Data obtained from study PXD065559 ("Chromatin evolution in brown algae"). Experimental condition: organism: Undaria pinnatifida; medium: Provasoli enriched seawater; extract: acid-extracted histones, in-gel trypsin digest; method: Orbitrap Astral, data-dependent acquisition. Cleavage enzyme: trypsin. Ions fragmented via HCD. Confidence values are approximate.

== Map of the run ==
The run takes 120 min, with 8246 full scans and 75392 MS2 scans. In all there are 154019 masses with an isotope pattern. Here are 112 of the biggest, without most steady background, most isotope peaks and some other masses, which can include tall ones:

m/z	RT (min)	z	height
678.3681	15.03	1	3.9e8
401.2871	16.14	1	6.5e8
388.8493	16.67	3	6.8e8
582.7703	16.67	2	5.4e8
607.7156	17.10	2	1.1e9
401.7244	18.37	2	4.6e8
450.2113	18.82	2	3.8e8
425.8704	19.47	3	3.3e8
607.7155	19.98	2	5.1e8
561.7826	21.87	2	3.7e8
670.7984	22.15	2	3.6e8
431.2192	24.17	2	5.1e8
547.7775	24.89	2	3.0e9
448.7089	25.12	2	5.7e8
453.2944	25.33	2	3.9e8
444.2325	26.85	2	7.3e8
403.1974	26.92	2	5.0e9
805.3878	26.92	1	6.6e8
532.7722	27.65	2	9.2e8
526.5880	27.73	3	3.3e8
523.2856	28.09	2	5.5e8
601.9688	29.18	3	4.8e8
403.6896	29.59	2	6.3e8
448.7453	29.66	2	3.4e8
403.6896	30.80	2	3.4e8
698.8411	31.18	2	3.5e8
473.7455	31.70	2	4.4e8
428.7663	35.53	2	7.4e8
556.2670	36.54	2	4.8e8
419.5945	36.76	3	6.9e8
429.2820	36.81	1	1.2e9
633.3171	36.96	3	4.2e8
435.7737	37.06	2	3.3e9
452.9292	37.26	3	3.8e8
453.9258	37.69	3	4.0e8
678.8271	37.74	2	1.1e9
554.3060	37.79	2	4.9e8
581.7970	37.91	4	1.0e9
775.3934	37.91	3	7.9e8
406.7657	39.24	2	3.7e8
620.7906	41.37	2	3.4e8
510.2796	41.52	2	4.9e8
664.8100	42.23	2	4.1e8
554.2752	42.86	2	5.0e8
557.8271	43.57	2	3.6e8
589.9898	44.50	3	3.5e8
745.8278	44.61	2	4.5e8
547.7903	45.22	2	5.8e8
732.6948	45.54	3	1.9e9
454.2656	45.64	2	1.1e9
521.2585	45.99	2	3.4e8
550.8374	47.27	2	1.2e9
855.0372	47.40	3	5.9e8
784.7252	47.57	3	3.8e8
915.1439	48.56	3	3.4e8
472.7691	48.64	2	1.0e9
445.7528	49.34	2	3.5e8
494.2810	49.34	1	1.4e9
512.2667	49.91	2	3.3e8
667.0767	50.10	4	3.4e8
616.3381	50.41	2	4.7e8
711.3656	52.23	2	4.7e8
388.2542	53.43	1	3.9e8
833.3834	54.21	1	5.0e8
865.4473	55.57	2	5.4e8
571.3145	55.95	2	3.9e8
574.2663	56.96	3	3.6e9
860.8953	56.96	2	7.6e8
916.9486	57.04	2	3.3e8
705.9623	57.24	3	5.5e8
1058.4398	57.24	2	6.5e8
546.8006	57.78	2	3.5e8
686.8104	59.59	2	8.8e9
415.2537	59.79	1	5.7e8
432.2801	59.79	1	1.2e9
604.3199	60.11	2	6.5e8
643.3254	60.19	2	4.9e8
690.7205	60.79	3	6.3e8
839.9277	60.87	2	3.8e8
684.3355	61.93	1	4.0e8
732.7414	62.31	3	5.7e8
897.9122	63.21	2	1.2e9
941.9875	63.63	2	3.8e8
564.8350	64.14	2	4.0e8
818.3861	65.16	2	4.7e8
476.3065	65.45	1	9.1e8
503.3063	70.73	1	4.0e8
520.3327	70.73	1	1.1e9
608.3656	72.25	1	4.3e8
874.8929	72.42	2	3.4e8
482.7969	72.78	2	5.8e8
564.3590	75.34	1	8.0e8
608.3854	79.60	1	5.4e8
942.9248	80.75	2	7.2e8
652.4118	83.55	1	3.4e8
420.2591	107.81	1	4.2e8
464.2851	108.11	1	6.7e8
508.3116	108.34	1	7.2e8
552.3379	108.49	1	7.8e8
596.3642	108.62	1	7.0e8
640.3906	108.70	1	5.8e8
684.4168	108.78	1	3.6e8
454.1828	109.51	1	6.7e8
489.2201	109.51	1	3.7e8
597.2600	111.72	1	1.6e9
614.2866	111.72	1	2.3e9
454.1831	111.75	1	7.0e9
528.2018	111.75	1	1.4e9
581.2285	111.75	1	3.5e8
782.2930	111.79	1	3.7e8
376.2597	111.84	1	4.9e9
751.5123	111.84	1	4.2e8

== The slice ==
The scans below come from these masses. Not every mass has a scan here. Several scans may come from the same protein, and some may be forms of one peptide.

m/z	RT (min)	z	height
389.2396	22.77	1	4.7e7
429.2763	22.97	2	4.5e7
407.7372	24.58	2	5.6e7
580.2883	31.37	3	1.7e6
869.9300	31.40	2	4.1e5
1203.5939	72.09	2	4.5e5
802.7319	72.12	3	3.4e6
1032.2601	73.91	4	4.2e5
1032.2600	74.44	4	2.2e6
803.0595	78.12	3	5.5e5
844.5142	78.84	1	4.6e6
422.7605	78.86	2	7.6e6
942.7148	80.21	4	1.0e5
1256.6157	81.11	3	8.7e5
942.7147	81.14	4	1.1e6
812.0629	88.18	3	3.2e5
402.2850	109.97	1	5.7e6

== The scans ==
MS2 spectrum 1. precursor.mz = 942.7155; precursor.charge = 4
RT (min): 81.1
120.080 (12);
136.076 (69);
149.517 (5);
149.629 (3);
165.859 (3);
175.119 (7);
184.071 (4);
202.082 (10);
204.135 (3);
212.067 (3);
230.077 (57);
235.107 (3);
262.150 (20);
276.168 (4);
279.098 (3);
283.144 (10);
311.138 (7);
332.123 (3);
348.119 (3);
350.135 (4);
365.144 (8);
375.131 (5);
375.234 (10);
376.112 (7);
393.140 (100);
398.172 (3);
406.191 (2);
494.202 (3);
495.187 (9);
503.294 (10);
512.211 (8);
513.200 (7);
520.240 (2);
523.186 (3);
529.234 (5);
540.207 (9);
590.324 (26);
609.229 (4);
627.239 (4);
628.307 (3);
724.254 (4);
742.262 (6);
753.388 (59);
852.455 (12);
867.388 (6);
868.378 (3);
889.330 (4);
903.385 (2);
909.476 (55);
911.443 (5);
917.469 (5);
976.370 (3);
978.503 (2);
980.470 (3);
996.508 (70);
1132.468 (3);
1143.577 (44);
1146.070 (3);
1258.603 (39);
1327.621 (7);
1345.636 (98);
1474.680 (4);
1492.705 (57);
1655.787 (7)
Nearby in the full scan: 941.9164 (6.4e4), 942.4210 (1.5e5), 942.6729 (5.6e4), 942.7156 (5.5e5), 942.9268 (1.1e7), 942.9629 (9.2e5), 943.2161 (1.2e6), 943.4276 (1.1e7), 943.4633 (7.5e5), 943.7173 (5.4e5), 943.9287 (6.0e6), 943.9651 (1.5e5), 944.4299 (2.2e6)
Sequence: SNNNVVTSSFEGQITDIQPLDKGETLITM(ox)VNSN(deam)GK
Est. probability: 80%
Source protein: Cytochrome f (petA, A0A6B7IKI2, Scytosiphon promiscuus), if the peptide is right
Peak assignments:
204.14	y2+
406.19	y4+
520.24	y5+
867.39	y8+
980.47	y9+
917.47	y17++
1146.07	y21++
202.08	b2+
529.23	b5+
628.31	b6+
184.07	b2-H2O+
512.21	b5-NH3+
120.08	imm. F

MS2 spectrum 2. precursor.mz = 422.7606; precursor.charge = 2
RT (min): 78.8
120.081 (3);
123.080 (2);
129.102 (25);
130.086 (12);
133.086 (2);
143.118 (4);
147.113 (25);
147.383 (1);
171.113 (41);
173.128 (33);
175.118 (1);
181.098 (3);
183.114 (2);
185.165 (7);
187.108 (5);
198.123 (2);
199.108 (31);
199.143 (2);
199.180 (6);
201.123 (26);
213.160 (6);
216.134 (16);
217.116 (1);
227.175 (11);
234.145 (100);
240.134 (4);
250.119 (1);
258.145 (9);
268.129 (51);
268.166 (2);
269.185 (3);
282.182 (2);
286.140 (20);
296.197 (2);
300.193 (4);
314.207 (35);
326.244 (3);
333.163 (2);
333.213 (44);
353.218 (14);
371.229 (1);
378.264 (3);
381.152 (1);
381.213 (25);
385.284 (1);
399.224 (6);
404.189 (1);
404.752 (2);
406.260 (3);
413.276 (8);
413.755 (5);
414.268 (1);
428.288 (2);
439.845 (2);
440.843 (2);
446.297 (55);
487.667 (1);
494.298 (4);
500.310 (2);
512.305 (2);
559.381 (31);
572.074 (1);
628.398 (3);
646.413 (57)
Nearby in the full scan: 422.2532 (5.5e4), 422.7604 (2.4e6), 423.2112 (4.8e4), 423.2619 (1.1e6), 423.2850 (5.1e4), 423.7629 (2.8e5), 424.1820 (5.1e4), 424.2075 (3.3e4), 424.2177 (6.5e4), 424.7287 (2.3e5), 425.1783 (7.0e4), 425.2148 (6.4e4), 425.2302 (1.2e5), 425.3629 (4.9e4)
Sequence: (fo)-GLSLLVSK
Est. probability: 85%
Source protein: Cytochrome f (petA, A0A6B7IKI2, Scytosiphon promiscuus)
Peak assignments:
147.11	y1+
234.15	y2+
333.21	y3+
446.30	y4+
559.38	y5+
646.41	y6+
199.11	b2+
286.14	b3+
399.22	b4+
512.31	b5+
129.10	y1-H2O+
130.09	y1-NH3+
216.13	y2-H2O+
217.12	y2-NH3+
428.29	y4-H2O+
628.40	y6-H2O+
181.10	b2-H2O+
268.13	b3-H2O+
381.21	b4-H2O+
494.30	b5-H2O+
171.11	a2+
258.15	a3+
371.23	a4+
413.76	parent-H2O++
173.13	int. LS-CO
183.11	int. LS-H2O
185.17	int. LV-CO
187.11	int. VS
199.18	int. LL-CO
201.12	int. LS
213.16	int. LV
227.18	int. LL
282.18	int. LVS-H2O
296.20	int. LSL-H2O
300.19	int. LVS
314.21	int. LSL
326.24	int. LLV
413.28	int. SLLV

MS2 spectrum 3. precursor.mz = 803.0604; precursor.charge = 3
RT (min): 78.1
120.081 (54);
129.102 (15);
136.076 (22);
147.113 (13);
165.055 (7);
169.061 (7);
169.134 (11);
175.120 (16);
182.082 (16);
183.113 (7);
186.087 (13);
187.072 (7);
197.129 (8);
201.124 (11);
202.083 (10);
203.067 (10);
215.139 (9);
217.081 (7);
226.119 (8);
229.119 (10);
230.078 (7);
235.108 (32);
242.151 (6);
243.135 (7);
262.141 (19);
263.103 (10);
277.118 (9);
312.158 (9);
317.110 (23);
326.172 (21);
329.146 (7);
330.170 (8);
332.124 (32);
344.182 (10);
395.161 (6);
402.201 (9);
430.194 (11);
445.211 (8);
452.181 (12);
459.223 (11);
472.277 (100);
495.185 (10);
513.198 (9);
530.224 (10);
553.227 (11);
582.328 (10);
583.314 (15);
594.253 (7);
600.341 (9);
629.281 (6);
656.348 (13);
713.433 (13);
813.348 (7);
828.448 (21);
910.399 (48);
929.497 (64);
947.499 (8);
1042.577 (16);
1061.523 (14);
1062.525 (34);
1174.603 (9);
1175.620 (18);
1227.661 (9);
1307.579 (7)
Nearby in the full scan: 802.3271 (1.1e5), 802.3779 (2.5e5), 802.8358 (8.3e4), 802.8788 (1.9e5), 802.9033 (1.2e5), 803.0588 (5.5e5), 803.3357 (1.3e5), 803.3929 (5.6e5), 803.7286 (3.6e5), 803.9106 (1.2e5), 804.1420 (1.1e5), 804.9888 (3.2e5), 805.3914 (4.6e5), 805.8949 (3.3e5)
Sequence: SNN(deam)NVVTSSFEGQITDIQPLDK
Est. probability: 55%
Runners-up: SN(deam)NNVVTSSFEGQITDIQPLDK (40%)
Same sequence; the site is what is uncertain.
Source protein: Cytochrome f (petA, A0A6B7IKI2, Scytosiphon promiscuus)
Peak assignments for the first candidate:
147.11	y1+
262.14	y2+
472.28	y4+
600.34	y5+
828.45	y7+
929.50	y8+
1042.58	y9+
1227.66	y11+
202.08	b2+
317.11	b3+
530.22	b5+
129.10	y1-H2O+
582.33	y5-H2O+
583.31	y5-NH3+
513.20	b5-NH3+
169.06	int. EG-H2O
183.11	int. VT-H2O
186.09	int. GQ
187.07	int. EG
197.13	int. IT-H2O
201.12	int. VT
215.14	int. IT
217.08	int. TD
226.12	int. QP
229.12	int. DI
230.08	int. NN(deam)
235.11	int. SF
242.15	int. QI
277.12	int. FE
312.16	int. ITD-H2O
326.17	int. PLD
329.15	int. N(deam)NV
330.17	int. ITD
120.08	imm. F

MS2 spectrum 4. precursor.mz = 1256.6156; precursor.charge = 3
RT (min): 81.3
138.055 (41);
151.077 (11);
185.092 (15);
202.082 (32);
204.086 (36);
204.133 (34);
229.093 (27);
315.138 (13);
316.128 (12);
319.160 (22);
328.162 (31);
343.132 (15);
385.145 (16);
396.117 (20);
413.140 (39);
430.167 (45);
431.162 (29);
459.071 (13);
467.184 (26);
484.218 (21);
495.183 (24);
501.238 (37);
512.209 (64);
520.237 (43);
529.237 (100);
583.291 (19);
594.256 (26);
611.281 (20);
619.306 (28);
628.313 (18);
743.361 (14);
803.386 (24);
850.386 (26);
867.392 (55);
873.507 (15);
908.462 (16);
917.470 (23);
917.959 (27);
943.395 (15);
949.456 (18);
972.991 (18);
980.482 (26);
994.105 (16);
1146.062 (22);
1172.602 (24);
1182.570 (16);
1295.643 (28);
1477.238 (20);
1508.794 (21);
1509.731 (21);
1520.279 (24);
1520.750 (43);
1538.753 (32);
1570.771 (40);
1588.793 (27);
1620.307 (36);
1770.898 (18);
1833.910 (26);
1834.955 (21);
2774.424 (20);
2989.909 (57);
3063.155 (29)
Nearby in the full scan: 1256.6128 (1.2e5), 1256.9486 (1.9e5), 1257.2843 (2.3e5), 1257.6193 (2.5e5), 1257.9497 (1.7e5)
Sequence: SNNNVVTSSFEGQITDIQPLDKGETLITM(ox)VNSN(deam)GK
Est. probability: 90%
Source protein: Cytochrome f (petA, A0A6B7IKI2, Scytosiphon promiscuus)
Peak assignments:
204.13	y2+
319.16	y3+
520.24	y5+
619.31	y6+
867.39	y8+
980.48	y9+
1833.91	y17+
917.47	y17++
1146.06	y21++
1570.77	y29++
1620.31	y30++
202.08	b2+
316.13	b3+
430.17	b4+
529.24	b5+
628.31	b6+
803.39	y15-H2O++
908.46	y17-H2O++
972.99	y18-NH3++
413.14	b4-NH3+
512.21	b5-NH3+
611.28	b6-NH3+
229.09	int. NN
328.16	int. NNV

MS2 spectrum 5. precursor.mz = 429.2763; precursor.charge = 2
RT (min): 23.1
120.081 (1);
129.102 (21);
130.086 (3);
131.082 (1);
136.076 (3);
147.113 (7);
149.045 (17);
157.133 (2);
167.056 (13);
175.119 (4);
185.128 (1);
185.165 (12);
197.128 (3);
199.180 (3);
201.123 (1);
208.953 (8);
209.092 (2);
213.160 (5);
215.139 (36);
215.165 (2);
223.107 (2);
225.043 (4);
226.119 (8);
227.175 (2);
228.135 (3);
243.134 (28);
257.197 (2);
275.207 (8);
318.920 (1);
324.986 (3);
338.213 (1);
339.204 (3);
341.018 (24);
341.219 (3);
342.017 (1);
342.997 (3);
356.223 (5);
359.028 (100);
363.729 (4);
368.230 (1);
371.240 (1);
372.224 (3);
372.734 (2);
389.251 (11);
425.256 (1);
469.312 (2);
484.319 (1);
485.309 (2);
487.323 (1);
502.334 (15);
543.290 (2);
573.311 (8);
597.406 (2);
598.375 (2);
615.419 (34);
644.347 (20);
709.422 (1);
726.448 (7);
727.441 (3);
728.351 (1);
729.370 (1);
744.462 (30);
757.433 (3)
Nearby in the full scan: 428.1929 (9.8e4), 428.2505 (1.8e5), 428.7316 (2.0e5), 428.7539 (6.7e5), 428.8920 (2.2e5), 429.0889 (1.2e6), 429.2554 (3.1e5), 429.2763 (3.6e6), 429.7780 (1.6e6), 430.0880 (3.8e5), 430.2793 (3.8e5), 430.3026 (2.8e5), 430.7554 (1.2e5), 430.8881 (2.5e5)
Sequence: IELNIKK
Est. probability: 50%
Runners-up: EILNIKK (10%); EILINKK (10%)
The order of two neighbouring residues is in doubt.
Peak assignments for the first candidate:
147.11	y1+
275.21	y2+
502.33	y4+
615.42	y5+
744.46	y6+
372.73	y6++
243.13	b2+
129.10	y1-H2O+
130.09	y1-NH3+
257.20	y2-H2O+
485.31	y4-NH3+
726.45	y6-H2O+
727.44	y6-NH3+
363.73	y6-H2O++
215.14	a2+
341.22	int. LNI
469.31	int. LNIK

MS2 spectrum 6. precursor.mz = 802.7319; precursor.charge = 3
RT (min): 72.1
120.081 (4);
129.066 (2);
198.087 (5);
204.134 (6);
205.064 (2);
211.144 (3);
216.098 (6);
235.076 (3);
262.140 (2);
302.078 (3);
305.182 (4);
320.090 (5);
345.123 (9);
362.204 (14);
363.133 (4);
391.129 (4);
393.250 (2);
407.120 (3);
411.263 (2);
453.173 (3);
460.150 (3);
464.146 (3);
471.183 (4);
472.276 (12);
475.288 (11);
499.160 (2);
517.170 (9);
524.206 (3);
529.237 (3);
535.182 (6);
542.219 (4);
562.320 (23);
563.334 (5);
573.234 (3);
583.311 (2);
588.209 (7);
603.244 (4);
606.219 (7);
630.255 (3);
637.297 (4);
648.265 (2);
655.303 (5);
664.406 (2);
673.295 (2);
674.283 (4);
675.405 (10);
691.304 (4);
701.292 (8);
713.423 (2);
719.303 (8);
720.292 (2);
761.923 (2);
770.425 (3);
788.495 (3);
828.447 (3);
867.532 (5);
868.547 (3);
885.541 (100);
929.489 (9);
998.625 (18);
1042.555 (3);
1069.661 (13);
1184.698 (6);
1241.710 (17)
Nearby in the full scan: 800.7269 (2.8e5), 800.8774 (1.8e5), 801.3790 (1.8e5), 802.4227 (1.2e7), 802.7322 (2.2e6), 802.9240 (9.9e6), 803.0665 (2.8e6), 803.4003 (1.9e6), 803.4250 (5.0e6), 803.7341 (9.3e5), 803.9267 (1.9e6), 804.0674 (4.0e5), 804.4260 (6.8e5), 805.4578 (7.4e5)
Sequence: SNNNVVTSSFEGQITDIQPLDK
Est. probability: 90%
Source protein: Cytochrome f (petA, A0A6B7IKI2, Scytosiphon promiscuus)
Peak assignments:
262.14	y2+
472.28	y4+
713.42	y6+
828.45	y7+
929.49	y8+
529.24	b5+
583.31	y5-NH3+
120.08	imm. F

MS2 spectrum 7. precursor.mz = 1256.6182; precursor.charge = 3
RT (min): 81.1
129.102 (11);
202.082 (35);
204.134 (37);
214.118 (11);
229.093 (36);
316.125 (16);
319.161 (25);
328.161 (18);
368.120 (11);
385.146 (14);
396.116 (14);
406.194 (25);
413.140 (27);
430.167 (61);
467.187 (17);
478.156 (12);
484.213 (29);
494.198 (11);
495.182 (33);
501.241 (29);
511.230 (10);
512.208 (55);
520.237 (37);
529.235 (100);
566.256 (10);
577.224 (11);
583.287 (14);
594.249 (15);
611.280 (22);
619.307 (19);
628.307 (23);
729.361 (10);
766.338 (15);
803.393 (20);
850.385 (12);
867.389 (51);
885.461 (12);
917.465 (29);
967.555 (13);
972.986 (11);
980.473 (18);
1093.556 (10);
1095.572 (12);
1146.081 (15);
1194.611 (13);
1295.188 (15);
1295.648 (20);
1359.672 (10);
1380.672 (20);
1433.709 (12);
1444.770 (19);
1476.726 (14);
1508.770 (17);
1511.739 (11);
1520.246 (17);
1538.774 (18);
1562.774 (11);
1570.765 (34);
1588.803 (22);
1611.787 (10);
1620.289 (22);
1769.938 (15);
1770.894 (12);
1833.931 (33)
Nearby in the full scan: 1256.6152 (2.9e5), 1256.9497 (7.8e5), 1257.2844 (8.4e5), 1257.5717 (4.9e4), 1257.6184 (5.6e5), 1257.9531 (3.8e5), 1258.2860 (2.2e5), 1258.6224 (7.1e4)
The same precursor as scan 4 and at about the same time. Shared peaks include scan 4's y6+, y8+, y9+, y17+, y17++, y21++, y29++ and y30++.
Sequence: SNNNVVTSSFEGQITDIQPLDKGETLITM(ox)VNSN(deam)GK
Est. probability: 99%
Source protein: Cytochrome f (petA, A0A6B7IKI2, Scytosiphon promiscuus)
Peak assignments:
204.13	y2+
319.16	y3+
406.19	y4+
520.24	y5+
619.31	y6+
766.34	y7+
867.39	y8+
980.47	y9+
1093.56	y10+
1194.61	y11+
1380.67	y13+
1508.77	y14+
1833.93	y17+
917.47	y17++
1146.08	y21++
1359.67	y25++
1476.73	y27++
1520.25	y28++
1570.77	y29++
1620.29	y30++
202.08	b2+
316.13	b3+
430.17	b4+
529.24	b5+
628.31	b6+
729.36	b7+
129.10	y1-H2O+
1444.77	y14-CH4SO+
803.39	y15-H2O++
1769.94	y17-CH4SO+
972.99	y18-NH3++
1511.74	y28-NH3++
1538.77	y29-CH4SO++
1611.79	y30-NH3++
413.14	b4-NH3+
511.23	b5-H2O+
512.21	b5-NH3+
611.28	b6-NH3+
501.24	a5+
214.12	int. NV
229.09	int. NN
328.16	int. NNV

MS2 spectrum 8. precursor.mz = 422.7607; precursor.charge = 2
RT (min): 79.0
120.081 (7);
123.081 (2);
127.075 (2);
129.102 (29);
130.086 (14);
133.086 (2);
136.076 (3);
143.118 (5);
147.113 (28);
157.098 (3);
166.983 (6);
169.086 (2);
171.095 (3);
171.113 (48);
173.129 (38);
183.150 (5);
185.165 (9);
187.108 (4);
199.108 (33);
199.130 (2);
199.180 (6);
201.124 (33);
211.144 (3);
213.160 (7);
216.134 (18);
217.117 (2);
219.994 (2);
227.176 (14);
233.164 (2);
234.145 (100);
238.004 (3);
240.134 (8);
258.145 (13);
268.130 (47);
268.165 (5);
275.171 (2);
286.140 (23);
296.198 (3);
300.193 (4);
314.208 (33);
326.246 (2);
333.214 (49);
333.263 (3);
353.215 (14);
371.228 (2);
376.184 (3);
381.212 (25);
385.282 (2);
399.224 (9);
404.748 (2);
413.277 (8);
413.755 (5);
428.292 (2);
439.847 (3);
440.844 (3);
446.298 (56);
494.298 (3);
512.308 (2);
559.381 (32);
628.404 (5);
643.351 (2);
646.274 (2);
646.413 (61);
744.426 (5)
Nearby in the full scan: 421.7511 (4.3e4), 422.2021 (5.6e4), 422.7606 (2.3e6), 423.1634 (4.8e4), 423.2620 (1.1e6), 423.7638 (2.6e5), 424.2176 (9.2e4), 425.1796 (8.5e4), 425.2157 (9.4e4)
The same precursor as scan 2 and at about the same time. Recurring here: scan 2's b4+, b5+, y1+, y2+, y3+, y4+, y5+ and y6+.
Sequence: (fo)-GLSLLVSK
Est. probability: 85%
Source protein: Cytochrome f (petA, A0A6B7IKI2, Scytosiphon promiscuus)
Peak assignments:
147.11	y1+
234.15	y2+
333.21	y3+
446.30	y4+
559.38	y5+
646.41	y6+
199.11	b2+
286.14	b3+
399.22	b4+
512.31	b5+
129.10	y1-H2O+
130.09	y1-NH3+
216.13	y2-H2O+
217.12	y2-NH3+
428.29	y4-H2O+
628.40	y6-H2O+
268.13	b3-H2O+
381.21	b4-H2O+
494.30	b5-H2O+
171.11	a2+
258.15	a3+
371.23	a4+
413.76	parent-H2O++
173.13	int. LS-CO
185.17	int. LV-CO
187.11	int. VS
199.18	int. LL-CO
201.12	int. LS
213.16	int. LV
227.18	int. LL
296.20	int. LSL-H2O
300.19	int. LVS
314.21	int. LSL
326.25	int. LLV
413.28	int. SLLV

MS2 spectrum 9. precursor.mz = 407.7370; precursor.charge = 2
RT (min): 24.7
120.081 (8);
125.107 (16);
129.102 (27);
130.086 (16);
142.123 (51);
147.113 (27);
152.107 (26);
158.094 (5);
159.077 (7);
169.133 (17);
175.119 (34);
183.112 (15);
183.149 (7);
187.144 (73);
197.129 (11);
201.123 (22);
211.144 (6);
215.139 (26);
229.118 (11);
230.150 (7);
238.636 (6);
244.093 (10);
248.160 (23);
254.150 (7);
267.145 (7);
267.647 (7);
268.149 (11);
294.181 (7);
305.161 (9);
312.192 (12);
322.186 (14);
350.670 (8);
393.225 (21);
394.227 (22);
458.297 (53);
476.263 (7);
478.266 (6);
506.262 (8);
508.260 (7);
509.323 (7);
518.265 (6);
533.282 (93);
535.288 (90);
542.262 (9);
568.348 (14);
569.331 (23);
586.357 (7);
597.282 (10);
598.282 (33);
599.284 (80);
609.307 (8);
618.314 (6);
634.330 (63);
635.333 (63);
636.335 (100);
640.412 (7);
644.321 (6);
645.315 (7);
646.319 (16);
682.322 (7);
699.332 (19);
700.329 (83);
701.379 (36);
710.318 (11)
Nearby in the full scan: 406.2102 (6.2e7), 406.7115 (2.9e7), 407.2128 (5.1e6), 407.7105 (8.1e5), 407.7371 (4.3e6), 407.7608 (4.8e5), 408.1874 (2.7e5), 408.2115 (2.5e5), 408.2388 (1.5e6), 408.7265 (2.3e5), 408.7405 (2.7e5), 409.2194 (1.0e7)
Sequence: LDQPLTK
Est. probability: 70%
Runners-up: IDQPLTK (30%)
I/L variants: identical fragment masses.
Source protein: Cytochrome f (petA, A0A6B7IKI2, Scytosiphon promiscuus)
Peak assignments for the first candidate:
147.11	y1+
248.16	y2+
458.30	y4+
586.36	y5+
701.38	y6+
229.12	b2+
129.10	y1-H2O+
130.09	y1-NH3+
230.15	y2-H2O+
568.35	y5-H2O+
569.33	y5-NH3+
201.12	a2+

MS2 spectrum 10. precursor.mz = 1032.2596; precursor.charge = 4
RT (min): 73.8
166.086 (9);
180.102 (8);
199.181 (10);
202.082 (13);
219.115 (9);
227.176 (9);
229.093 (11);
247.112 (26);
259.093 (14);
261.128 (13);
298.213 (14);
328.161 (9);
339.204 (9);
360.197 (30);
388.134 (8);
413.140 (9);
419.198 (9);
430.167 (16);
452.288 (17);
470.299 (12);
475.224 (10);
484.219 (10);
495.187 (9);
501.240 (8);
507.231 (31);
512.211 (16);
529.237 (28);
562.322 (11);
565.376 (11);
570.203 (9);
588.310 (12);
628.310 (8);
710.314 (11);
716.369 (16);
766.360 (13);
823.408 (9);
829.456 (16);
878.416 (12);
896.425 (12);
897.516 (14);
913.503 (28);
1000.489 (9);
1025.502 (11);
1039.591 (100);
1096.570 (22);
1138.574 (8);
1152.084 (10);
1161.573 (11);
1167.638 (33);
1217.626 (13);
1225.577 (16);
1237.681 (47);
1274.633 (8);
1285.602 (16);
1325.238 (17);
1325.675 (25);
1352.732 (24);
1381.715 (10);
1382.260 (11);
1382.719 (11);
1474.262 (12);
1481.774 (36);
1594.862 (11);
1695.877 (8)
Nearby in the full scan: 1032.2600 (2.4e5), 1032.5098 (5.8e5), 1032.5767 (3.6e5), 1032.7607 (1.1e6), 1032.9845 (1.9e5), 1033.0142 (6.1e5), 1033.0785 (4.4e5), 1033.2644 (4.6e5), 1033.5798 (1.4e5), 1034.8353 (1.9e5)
Relative to scan 7, this peptide measures about 358.18 Da heavier. The peaks in common include scan 7's b2+, b4+, b5+ and b6+. Moved by the same mass, divided by the ion's charge: scan 7's y2+ to 562.32 (y5+ here), y5+ to 878.42 (y8+ here), y8+ to 1225.58 (y11+ here), y17++ to 1096.57 (y20++ here).
Sequence: SNNNVVTSSFEGQITDIQPLDKGETLITM(ox)VNSN(deam)GKETK
Est. probability: 75%
Runners-up: SNNNVVTSSFEGQITDIQPLDKGETLITM(ox)VN(deam)SNGKETK (10%)
Same sequence; the site is what is uncertain.
Source protein: Cytochrome f (petA, A0A6B7IKI2, Scytosiphon promiscuus)
Peak assignments for the first candidate:
562.32	y5+
878.42	y8+
1225.58	y11+
1096.57	y20++
1274.63	y23++
1381.72	y25++
1474.26	y27++
202.08	b2+
430.17	b4+
529.24	b5+
628.31	b6+
180.10	y3-H2O++
1161.57	y11-CH4SO+
1152.08	y21-NH3++
413.14	b4-NH3+
512.21	b5-NH3+
501.24	a5+

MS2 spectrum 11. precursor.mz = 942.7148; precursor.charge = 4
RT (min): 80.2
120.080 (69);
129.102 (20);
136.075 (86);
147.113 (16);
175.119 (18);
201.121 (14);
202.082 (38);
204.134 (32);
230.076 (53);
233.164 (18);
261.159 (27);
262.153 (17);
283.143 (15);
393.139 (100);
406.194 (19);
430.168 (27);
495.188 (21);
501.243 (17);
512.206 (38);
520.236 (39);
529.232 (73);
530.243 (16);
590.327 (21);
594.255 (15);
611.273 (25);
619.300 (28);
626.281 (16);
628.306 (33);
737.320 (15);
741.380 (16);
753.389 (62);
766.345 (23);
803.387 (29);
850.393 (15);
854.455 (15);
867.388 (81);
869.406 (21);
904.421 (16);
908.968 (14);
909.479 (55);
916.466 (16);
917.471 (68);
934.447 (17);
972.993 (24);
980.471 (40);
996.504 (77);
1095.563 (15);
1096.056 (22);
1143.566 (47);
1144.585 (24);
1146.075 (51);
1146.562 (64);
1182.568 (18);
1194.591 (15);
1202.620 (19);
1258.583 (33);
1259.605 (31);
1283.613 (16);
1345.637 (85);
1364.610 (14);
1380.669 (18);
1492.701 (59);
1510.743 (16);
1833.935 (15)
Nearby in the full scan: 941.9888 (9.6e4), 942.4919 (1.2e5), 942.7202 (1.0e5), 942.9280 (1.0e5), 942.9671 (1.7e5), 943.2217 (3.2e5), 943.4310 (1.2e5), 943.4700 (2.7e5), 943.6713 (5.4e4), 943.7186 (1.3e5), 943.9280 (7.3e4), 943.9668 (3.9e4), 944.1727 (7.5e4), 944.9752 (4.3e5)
The same neutral mass as scan 7, at another charge. Shared peaks include that scan's y7+, y8+, y9+, y11+, y13+, y17+, y17++ and y21++.
Sequence: SNNNVVTSSFEGQITDIQPLDKGETLITM(ox)VNSN(deam)GK
Est. probability: 95%
Source protein: Cytochrome f (petA, A0A6B7IKI2, Scytosiphon promiscuus)
Peak assignments:
147.11	y1+
204.13	y2+
406.19	y4+
520.24	y5+
619.30	y6+
766.35	y7+
867.39	y8+
980.47	y9+
1194.59	y11+
1380.67	y13+
1833.94	y17+
917.47	y17++
1095.56	y20++
1146.08	y21++
1202.62	y22++
202.08	b2+
430.17	b4+
529.23	b5+
628.31	b6+
1364.61	b13+
129.10	y1-H2O+
803.39	y15-H2O++
908.97	y17-NH3++
972.99	y18-NH3++
512.21	b5-NH3+
611.27	b6-NH3+
501.24	a5+
201.12	int. VT
120.08	imm. F
1096.06	y20++ isotope

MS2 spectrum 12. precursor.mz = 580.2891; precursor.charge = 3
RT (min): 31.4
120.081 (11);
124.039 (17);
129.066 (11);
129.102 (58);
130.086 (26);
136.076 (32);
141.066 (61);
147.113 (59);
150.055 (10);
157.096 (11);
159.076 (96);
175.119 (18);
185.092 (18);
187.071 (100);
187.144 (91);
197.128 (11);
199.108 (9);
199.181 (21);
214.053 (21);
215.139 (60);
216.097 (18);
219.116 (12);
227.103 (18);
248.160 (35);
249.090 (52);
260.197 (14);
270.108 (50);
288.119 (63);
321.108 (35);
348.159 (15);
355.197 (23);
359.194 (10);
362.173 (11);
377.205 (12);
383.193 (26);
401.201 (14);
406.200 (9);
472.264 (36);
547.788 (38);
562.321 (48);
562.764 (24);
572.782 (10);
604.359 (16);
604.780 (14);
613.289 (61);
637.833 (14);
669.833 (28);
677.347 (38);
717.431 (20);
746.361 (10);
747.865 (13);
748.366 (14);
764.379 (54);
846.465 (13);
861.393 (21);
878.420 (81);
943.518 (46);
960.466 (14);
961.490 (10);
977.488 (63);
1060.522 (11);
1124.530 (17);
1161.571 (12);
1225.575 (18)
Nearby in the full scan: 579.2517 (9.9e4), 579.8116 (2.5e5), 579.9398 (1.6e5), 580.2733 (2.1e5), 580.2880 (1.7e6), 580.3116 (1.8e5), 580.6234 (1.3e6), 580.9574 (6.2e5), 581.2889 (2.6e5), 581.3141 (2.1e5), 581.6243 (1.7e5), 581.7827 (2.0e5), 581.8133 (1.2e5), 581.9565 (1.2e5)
Sequence: GETLITM(ox)VNSN(deam)GKETK
Est. probability: 99%
Source protein: Cytochrome f (petA, A0A6B7IKI2, Scytosiphon promiscuus)
Peak assignments:
147.11	y1+
248.16	y2+
377.21	y3+
562.32	y5+
677.35	y6+
764.38	y7+
878.42	y8+
977.49	y9+
1124.53	y10+
562.76	y10++
1225.58	y11+
613.29	y11++
669.83	y12++
187.07	b2+
288.12	b3+
401.20	b4+
129.10	y1-H2O+
130.09	y1-NH3+
359.19	y3-H2O+
861.39	y8-NH3+
960.47	y9-NH3+
1060.52	y10-CH4SO+
1161.57	y11-CH4SO+
604.78	y11-NH3++
637.83	y12-CH4SO++
270.11	b3-H2O+
383.19	b4-H2O+
159.08	a2+
187.14	int. TL-CO
197.13	int. TL-H2O
215.14	int. TL
249.09	int. TM(ox)
348.16	int. TM(ox)V
362.17	int. ITM(ox)

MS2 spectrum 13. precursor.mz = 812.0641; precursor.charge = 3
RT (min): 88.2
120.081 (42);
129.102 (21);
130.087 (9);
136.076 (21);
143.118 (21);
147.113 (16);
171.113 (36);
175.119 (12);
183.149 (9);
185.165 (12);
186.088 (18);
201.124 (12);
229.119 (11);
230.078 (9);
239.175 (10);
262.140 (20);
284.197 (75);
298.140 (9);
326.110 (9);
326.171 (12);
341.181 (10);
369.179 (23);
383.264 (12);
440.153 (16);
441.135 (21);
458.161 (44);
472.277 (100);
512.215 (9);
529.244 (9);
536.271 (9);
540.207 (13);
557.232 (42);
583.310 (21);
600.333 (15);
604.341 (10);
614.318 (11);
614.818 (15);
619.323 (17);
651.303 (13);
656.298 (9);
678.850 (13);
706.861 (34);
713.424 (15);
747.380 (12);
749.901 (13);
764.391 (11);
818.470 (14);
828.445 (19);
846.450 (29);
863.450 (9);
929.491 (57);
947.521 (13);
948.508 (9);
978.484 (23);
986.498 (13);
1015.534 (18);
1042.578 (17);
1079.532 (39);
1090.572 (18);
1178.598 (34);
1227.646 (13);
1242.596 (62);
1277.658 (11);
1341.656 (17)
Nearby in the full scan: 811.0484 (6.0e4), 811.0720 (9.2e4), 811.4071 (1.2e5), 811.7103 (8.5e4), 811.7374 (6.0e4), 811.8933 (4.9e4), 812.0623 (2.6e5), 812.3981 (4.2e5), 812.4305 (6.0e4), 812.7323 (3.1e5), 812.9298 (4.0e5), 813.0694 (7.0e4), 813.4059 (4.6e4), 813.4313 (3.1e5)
Sequence: S(fo)NNNVVTSSFEGQITDIQPLDK
Est. probability: 45%
Runners-up: (fo)-SNNNVVTSSFEGQITDIQPLDK (35%)
Same sequence; the site is what is uncertain.
Source protein: Cytochrome f (petA, A0A6B7IKI2, Scytosiphon promiscuus), if the peptide is right
Peak assignments for the first candidate:
147.11	y1+
262.14	y2+
472.28	y4+
600.33	y5+
713.42	y6+
828.45	y7+
929.49	y8+
1042.58	y9+
1227.65	y11+
678.85	y12++
230.08	b2+
458.16	b4+
557.23	b5+
656.30	b6+
129.10	y1-H2O+
130.09	y1-NH3+
583.31	y5-NH3+
326.11	b3-H2O+
440.15	b4-H2O+
441.14	b4-NH3+
540.21	b5-NH3+
326.17	int. PLD
120.08	imm. F

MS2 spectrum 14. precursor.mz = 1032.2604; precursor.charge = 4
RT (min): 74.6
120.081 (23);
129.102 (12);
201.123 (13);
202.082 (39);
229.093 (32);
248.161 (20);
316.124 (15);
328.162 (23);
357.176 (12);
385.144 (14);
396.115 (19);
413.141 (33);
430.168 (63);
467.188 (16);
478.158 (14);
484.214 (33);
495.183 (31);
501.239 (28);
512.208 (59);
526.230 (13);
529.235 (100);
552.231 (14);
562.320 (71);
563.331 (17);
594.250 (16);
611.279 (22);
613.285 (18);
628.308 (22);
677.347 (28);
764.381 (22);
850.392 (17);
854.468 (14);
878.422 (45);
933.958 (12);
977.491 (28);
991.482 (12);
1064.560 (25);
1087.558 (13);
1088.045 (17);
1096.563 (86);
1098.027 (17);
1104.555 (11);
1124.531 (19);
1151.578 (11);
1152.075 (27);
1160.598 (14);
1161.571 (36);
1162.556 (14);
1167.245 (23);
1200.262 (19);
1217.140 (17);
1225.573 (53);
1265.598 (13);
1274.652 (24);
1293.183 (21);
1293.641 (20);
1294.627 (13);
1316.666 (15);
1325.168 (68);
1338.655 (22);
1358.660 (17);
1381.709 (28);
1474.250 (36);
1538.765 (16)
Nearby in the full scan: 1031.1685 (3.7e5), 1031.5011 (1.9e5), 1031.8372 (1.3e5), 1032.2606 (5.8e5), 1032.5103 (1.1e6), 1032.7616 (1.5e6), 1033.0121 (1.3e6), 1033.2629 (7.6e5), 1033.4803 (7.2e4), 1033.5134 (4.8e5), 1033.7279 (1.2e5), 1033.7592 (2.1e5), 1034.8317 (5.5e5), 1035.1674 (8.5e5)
Relative to scan 7, the neutral mass is about 358.18 Da heavier. Shared peaks include that scan's b2+, b3+, b4+, b5+ and b6+. Shifted by that mass: scan 7's y2+ to 562.32 (y5+ here), y3+ to 677.35 (y6+ here), y4+ to 764.38 (y7+ here), y5+ to 878.42 (y8+ here), y6+ to 977.49 (y9+ here).
Sequence: SNNNVVTSSFEGQITDIQPLDKGETLITM(ox)VNSN(deam)GKETK
Est. probability: 98%
Source protein: Cytochrome f (petA, A0A6B7IKI2, Scytosiphon promiscuus)
Peak assignments:
248.16	y2+
562.32	y5+
677.35	y6+
764.38	y7+
878.42	y8+
977.49	y9+
1124.53	y10+
1225.57	y11+
613.29	y11++
1338.66	y12+
991.48	y18++
1096.56	y20++
1160.60	y21++
1217.14	y22++
1274.65	y23++
1325.17	y24++
1381.71	y25++
1474.25	y27++
1538.77	y28++
202.08	b2+
316.12	b3+
430.17	b4+
529.24	b5+
628.31	b6+
1293.64	b36+++
129.10	y1-H2O+
1161.57	y11-CH4SO+
1064.56	y20-CH4SO++
1087.56	y20-H2O++
1088.05	y20-NH3++
1151.58	y21-H2O++
1152.08	y21-NH3++
1316.67	y24-NH3++
413.14	b4-NH3+
512.21	b5-NH3+
611.28	b6-NH3+
501.24	a5+
201.12	int. VT
229.09	int. NN
328.16	int. NNV
357.18	int. DIQ
120.08	imm. F

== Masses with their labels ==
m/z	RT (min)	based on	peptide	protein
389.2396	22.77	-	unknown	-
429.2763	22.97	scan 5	IELNIKK (uncertain)	-
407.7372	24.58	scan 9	LDQPLTK (I or L uncertain)	petA
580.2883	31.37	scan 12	GETLITM(ox)VNSN(deam)GKETK	petA
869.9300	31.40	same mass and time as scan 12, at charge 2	GETLITM(ox)VNSN(deam)GKETK	petA
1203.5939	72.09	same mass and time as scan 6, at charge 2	SNNNVVTSSFEGQITDIQPLDK	petA
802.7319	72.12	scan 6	SNNNVVTSSFEGQITDIQPLDK	petA
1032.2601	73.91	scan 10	SNNNVVTSSFEGQITDIQPLDKGETLITM(ox)VNSN(deam)GKETK (site uncertain)	petA
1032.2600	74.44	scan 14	SNNNVVTSSFEGQITDIQPLDKGETLITM(ox)VNSN(deam)GKETK	petA
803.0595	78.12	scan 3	SNN(deam)NVVTSSFEGQITDIQPLDK (site uncertain)	petA
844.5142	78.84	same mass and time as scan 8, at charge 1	(fo)-GLSLLVSK	petA
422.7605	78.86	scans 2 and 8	(fo)-GLSLLVSK	petA
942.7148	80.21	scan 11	SNNNVVTSSFEGQITDIQPLDKGETLITM(ox)VNSN(deam)GK	petA
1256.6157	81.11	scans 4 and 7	SNNNVVTSSFEGQITDIQPLDKGETLITM(ox)VNSN(deam)GK	petA
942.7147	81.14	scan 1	SNNNVVTSSFEGQITDIQPLDKGETLITM(ox)VNSN(deam)GK (uncertain)	petA, if the peptide is right
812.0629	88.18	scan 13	S(fo)NNNVVTSSFEGQITDIQPLDK (only a guess)	petA, if the peptide is right
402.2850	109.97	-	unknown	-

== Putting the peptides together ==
- Scans 2, 3, 4, 6, 7, 8, 9, 10, 11, 12 and 14: 6 peptides of Cytochrome f (petA, A0A6B7IKI2, Scytosiphon promiscuus). These scans cover residues 197-234, 240-247 and 253-259 of its 315 residues. Scans 1 and 13 may belong here too.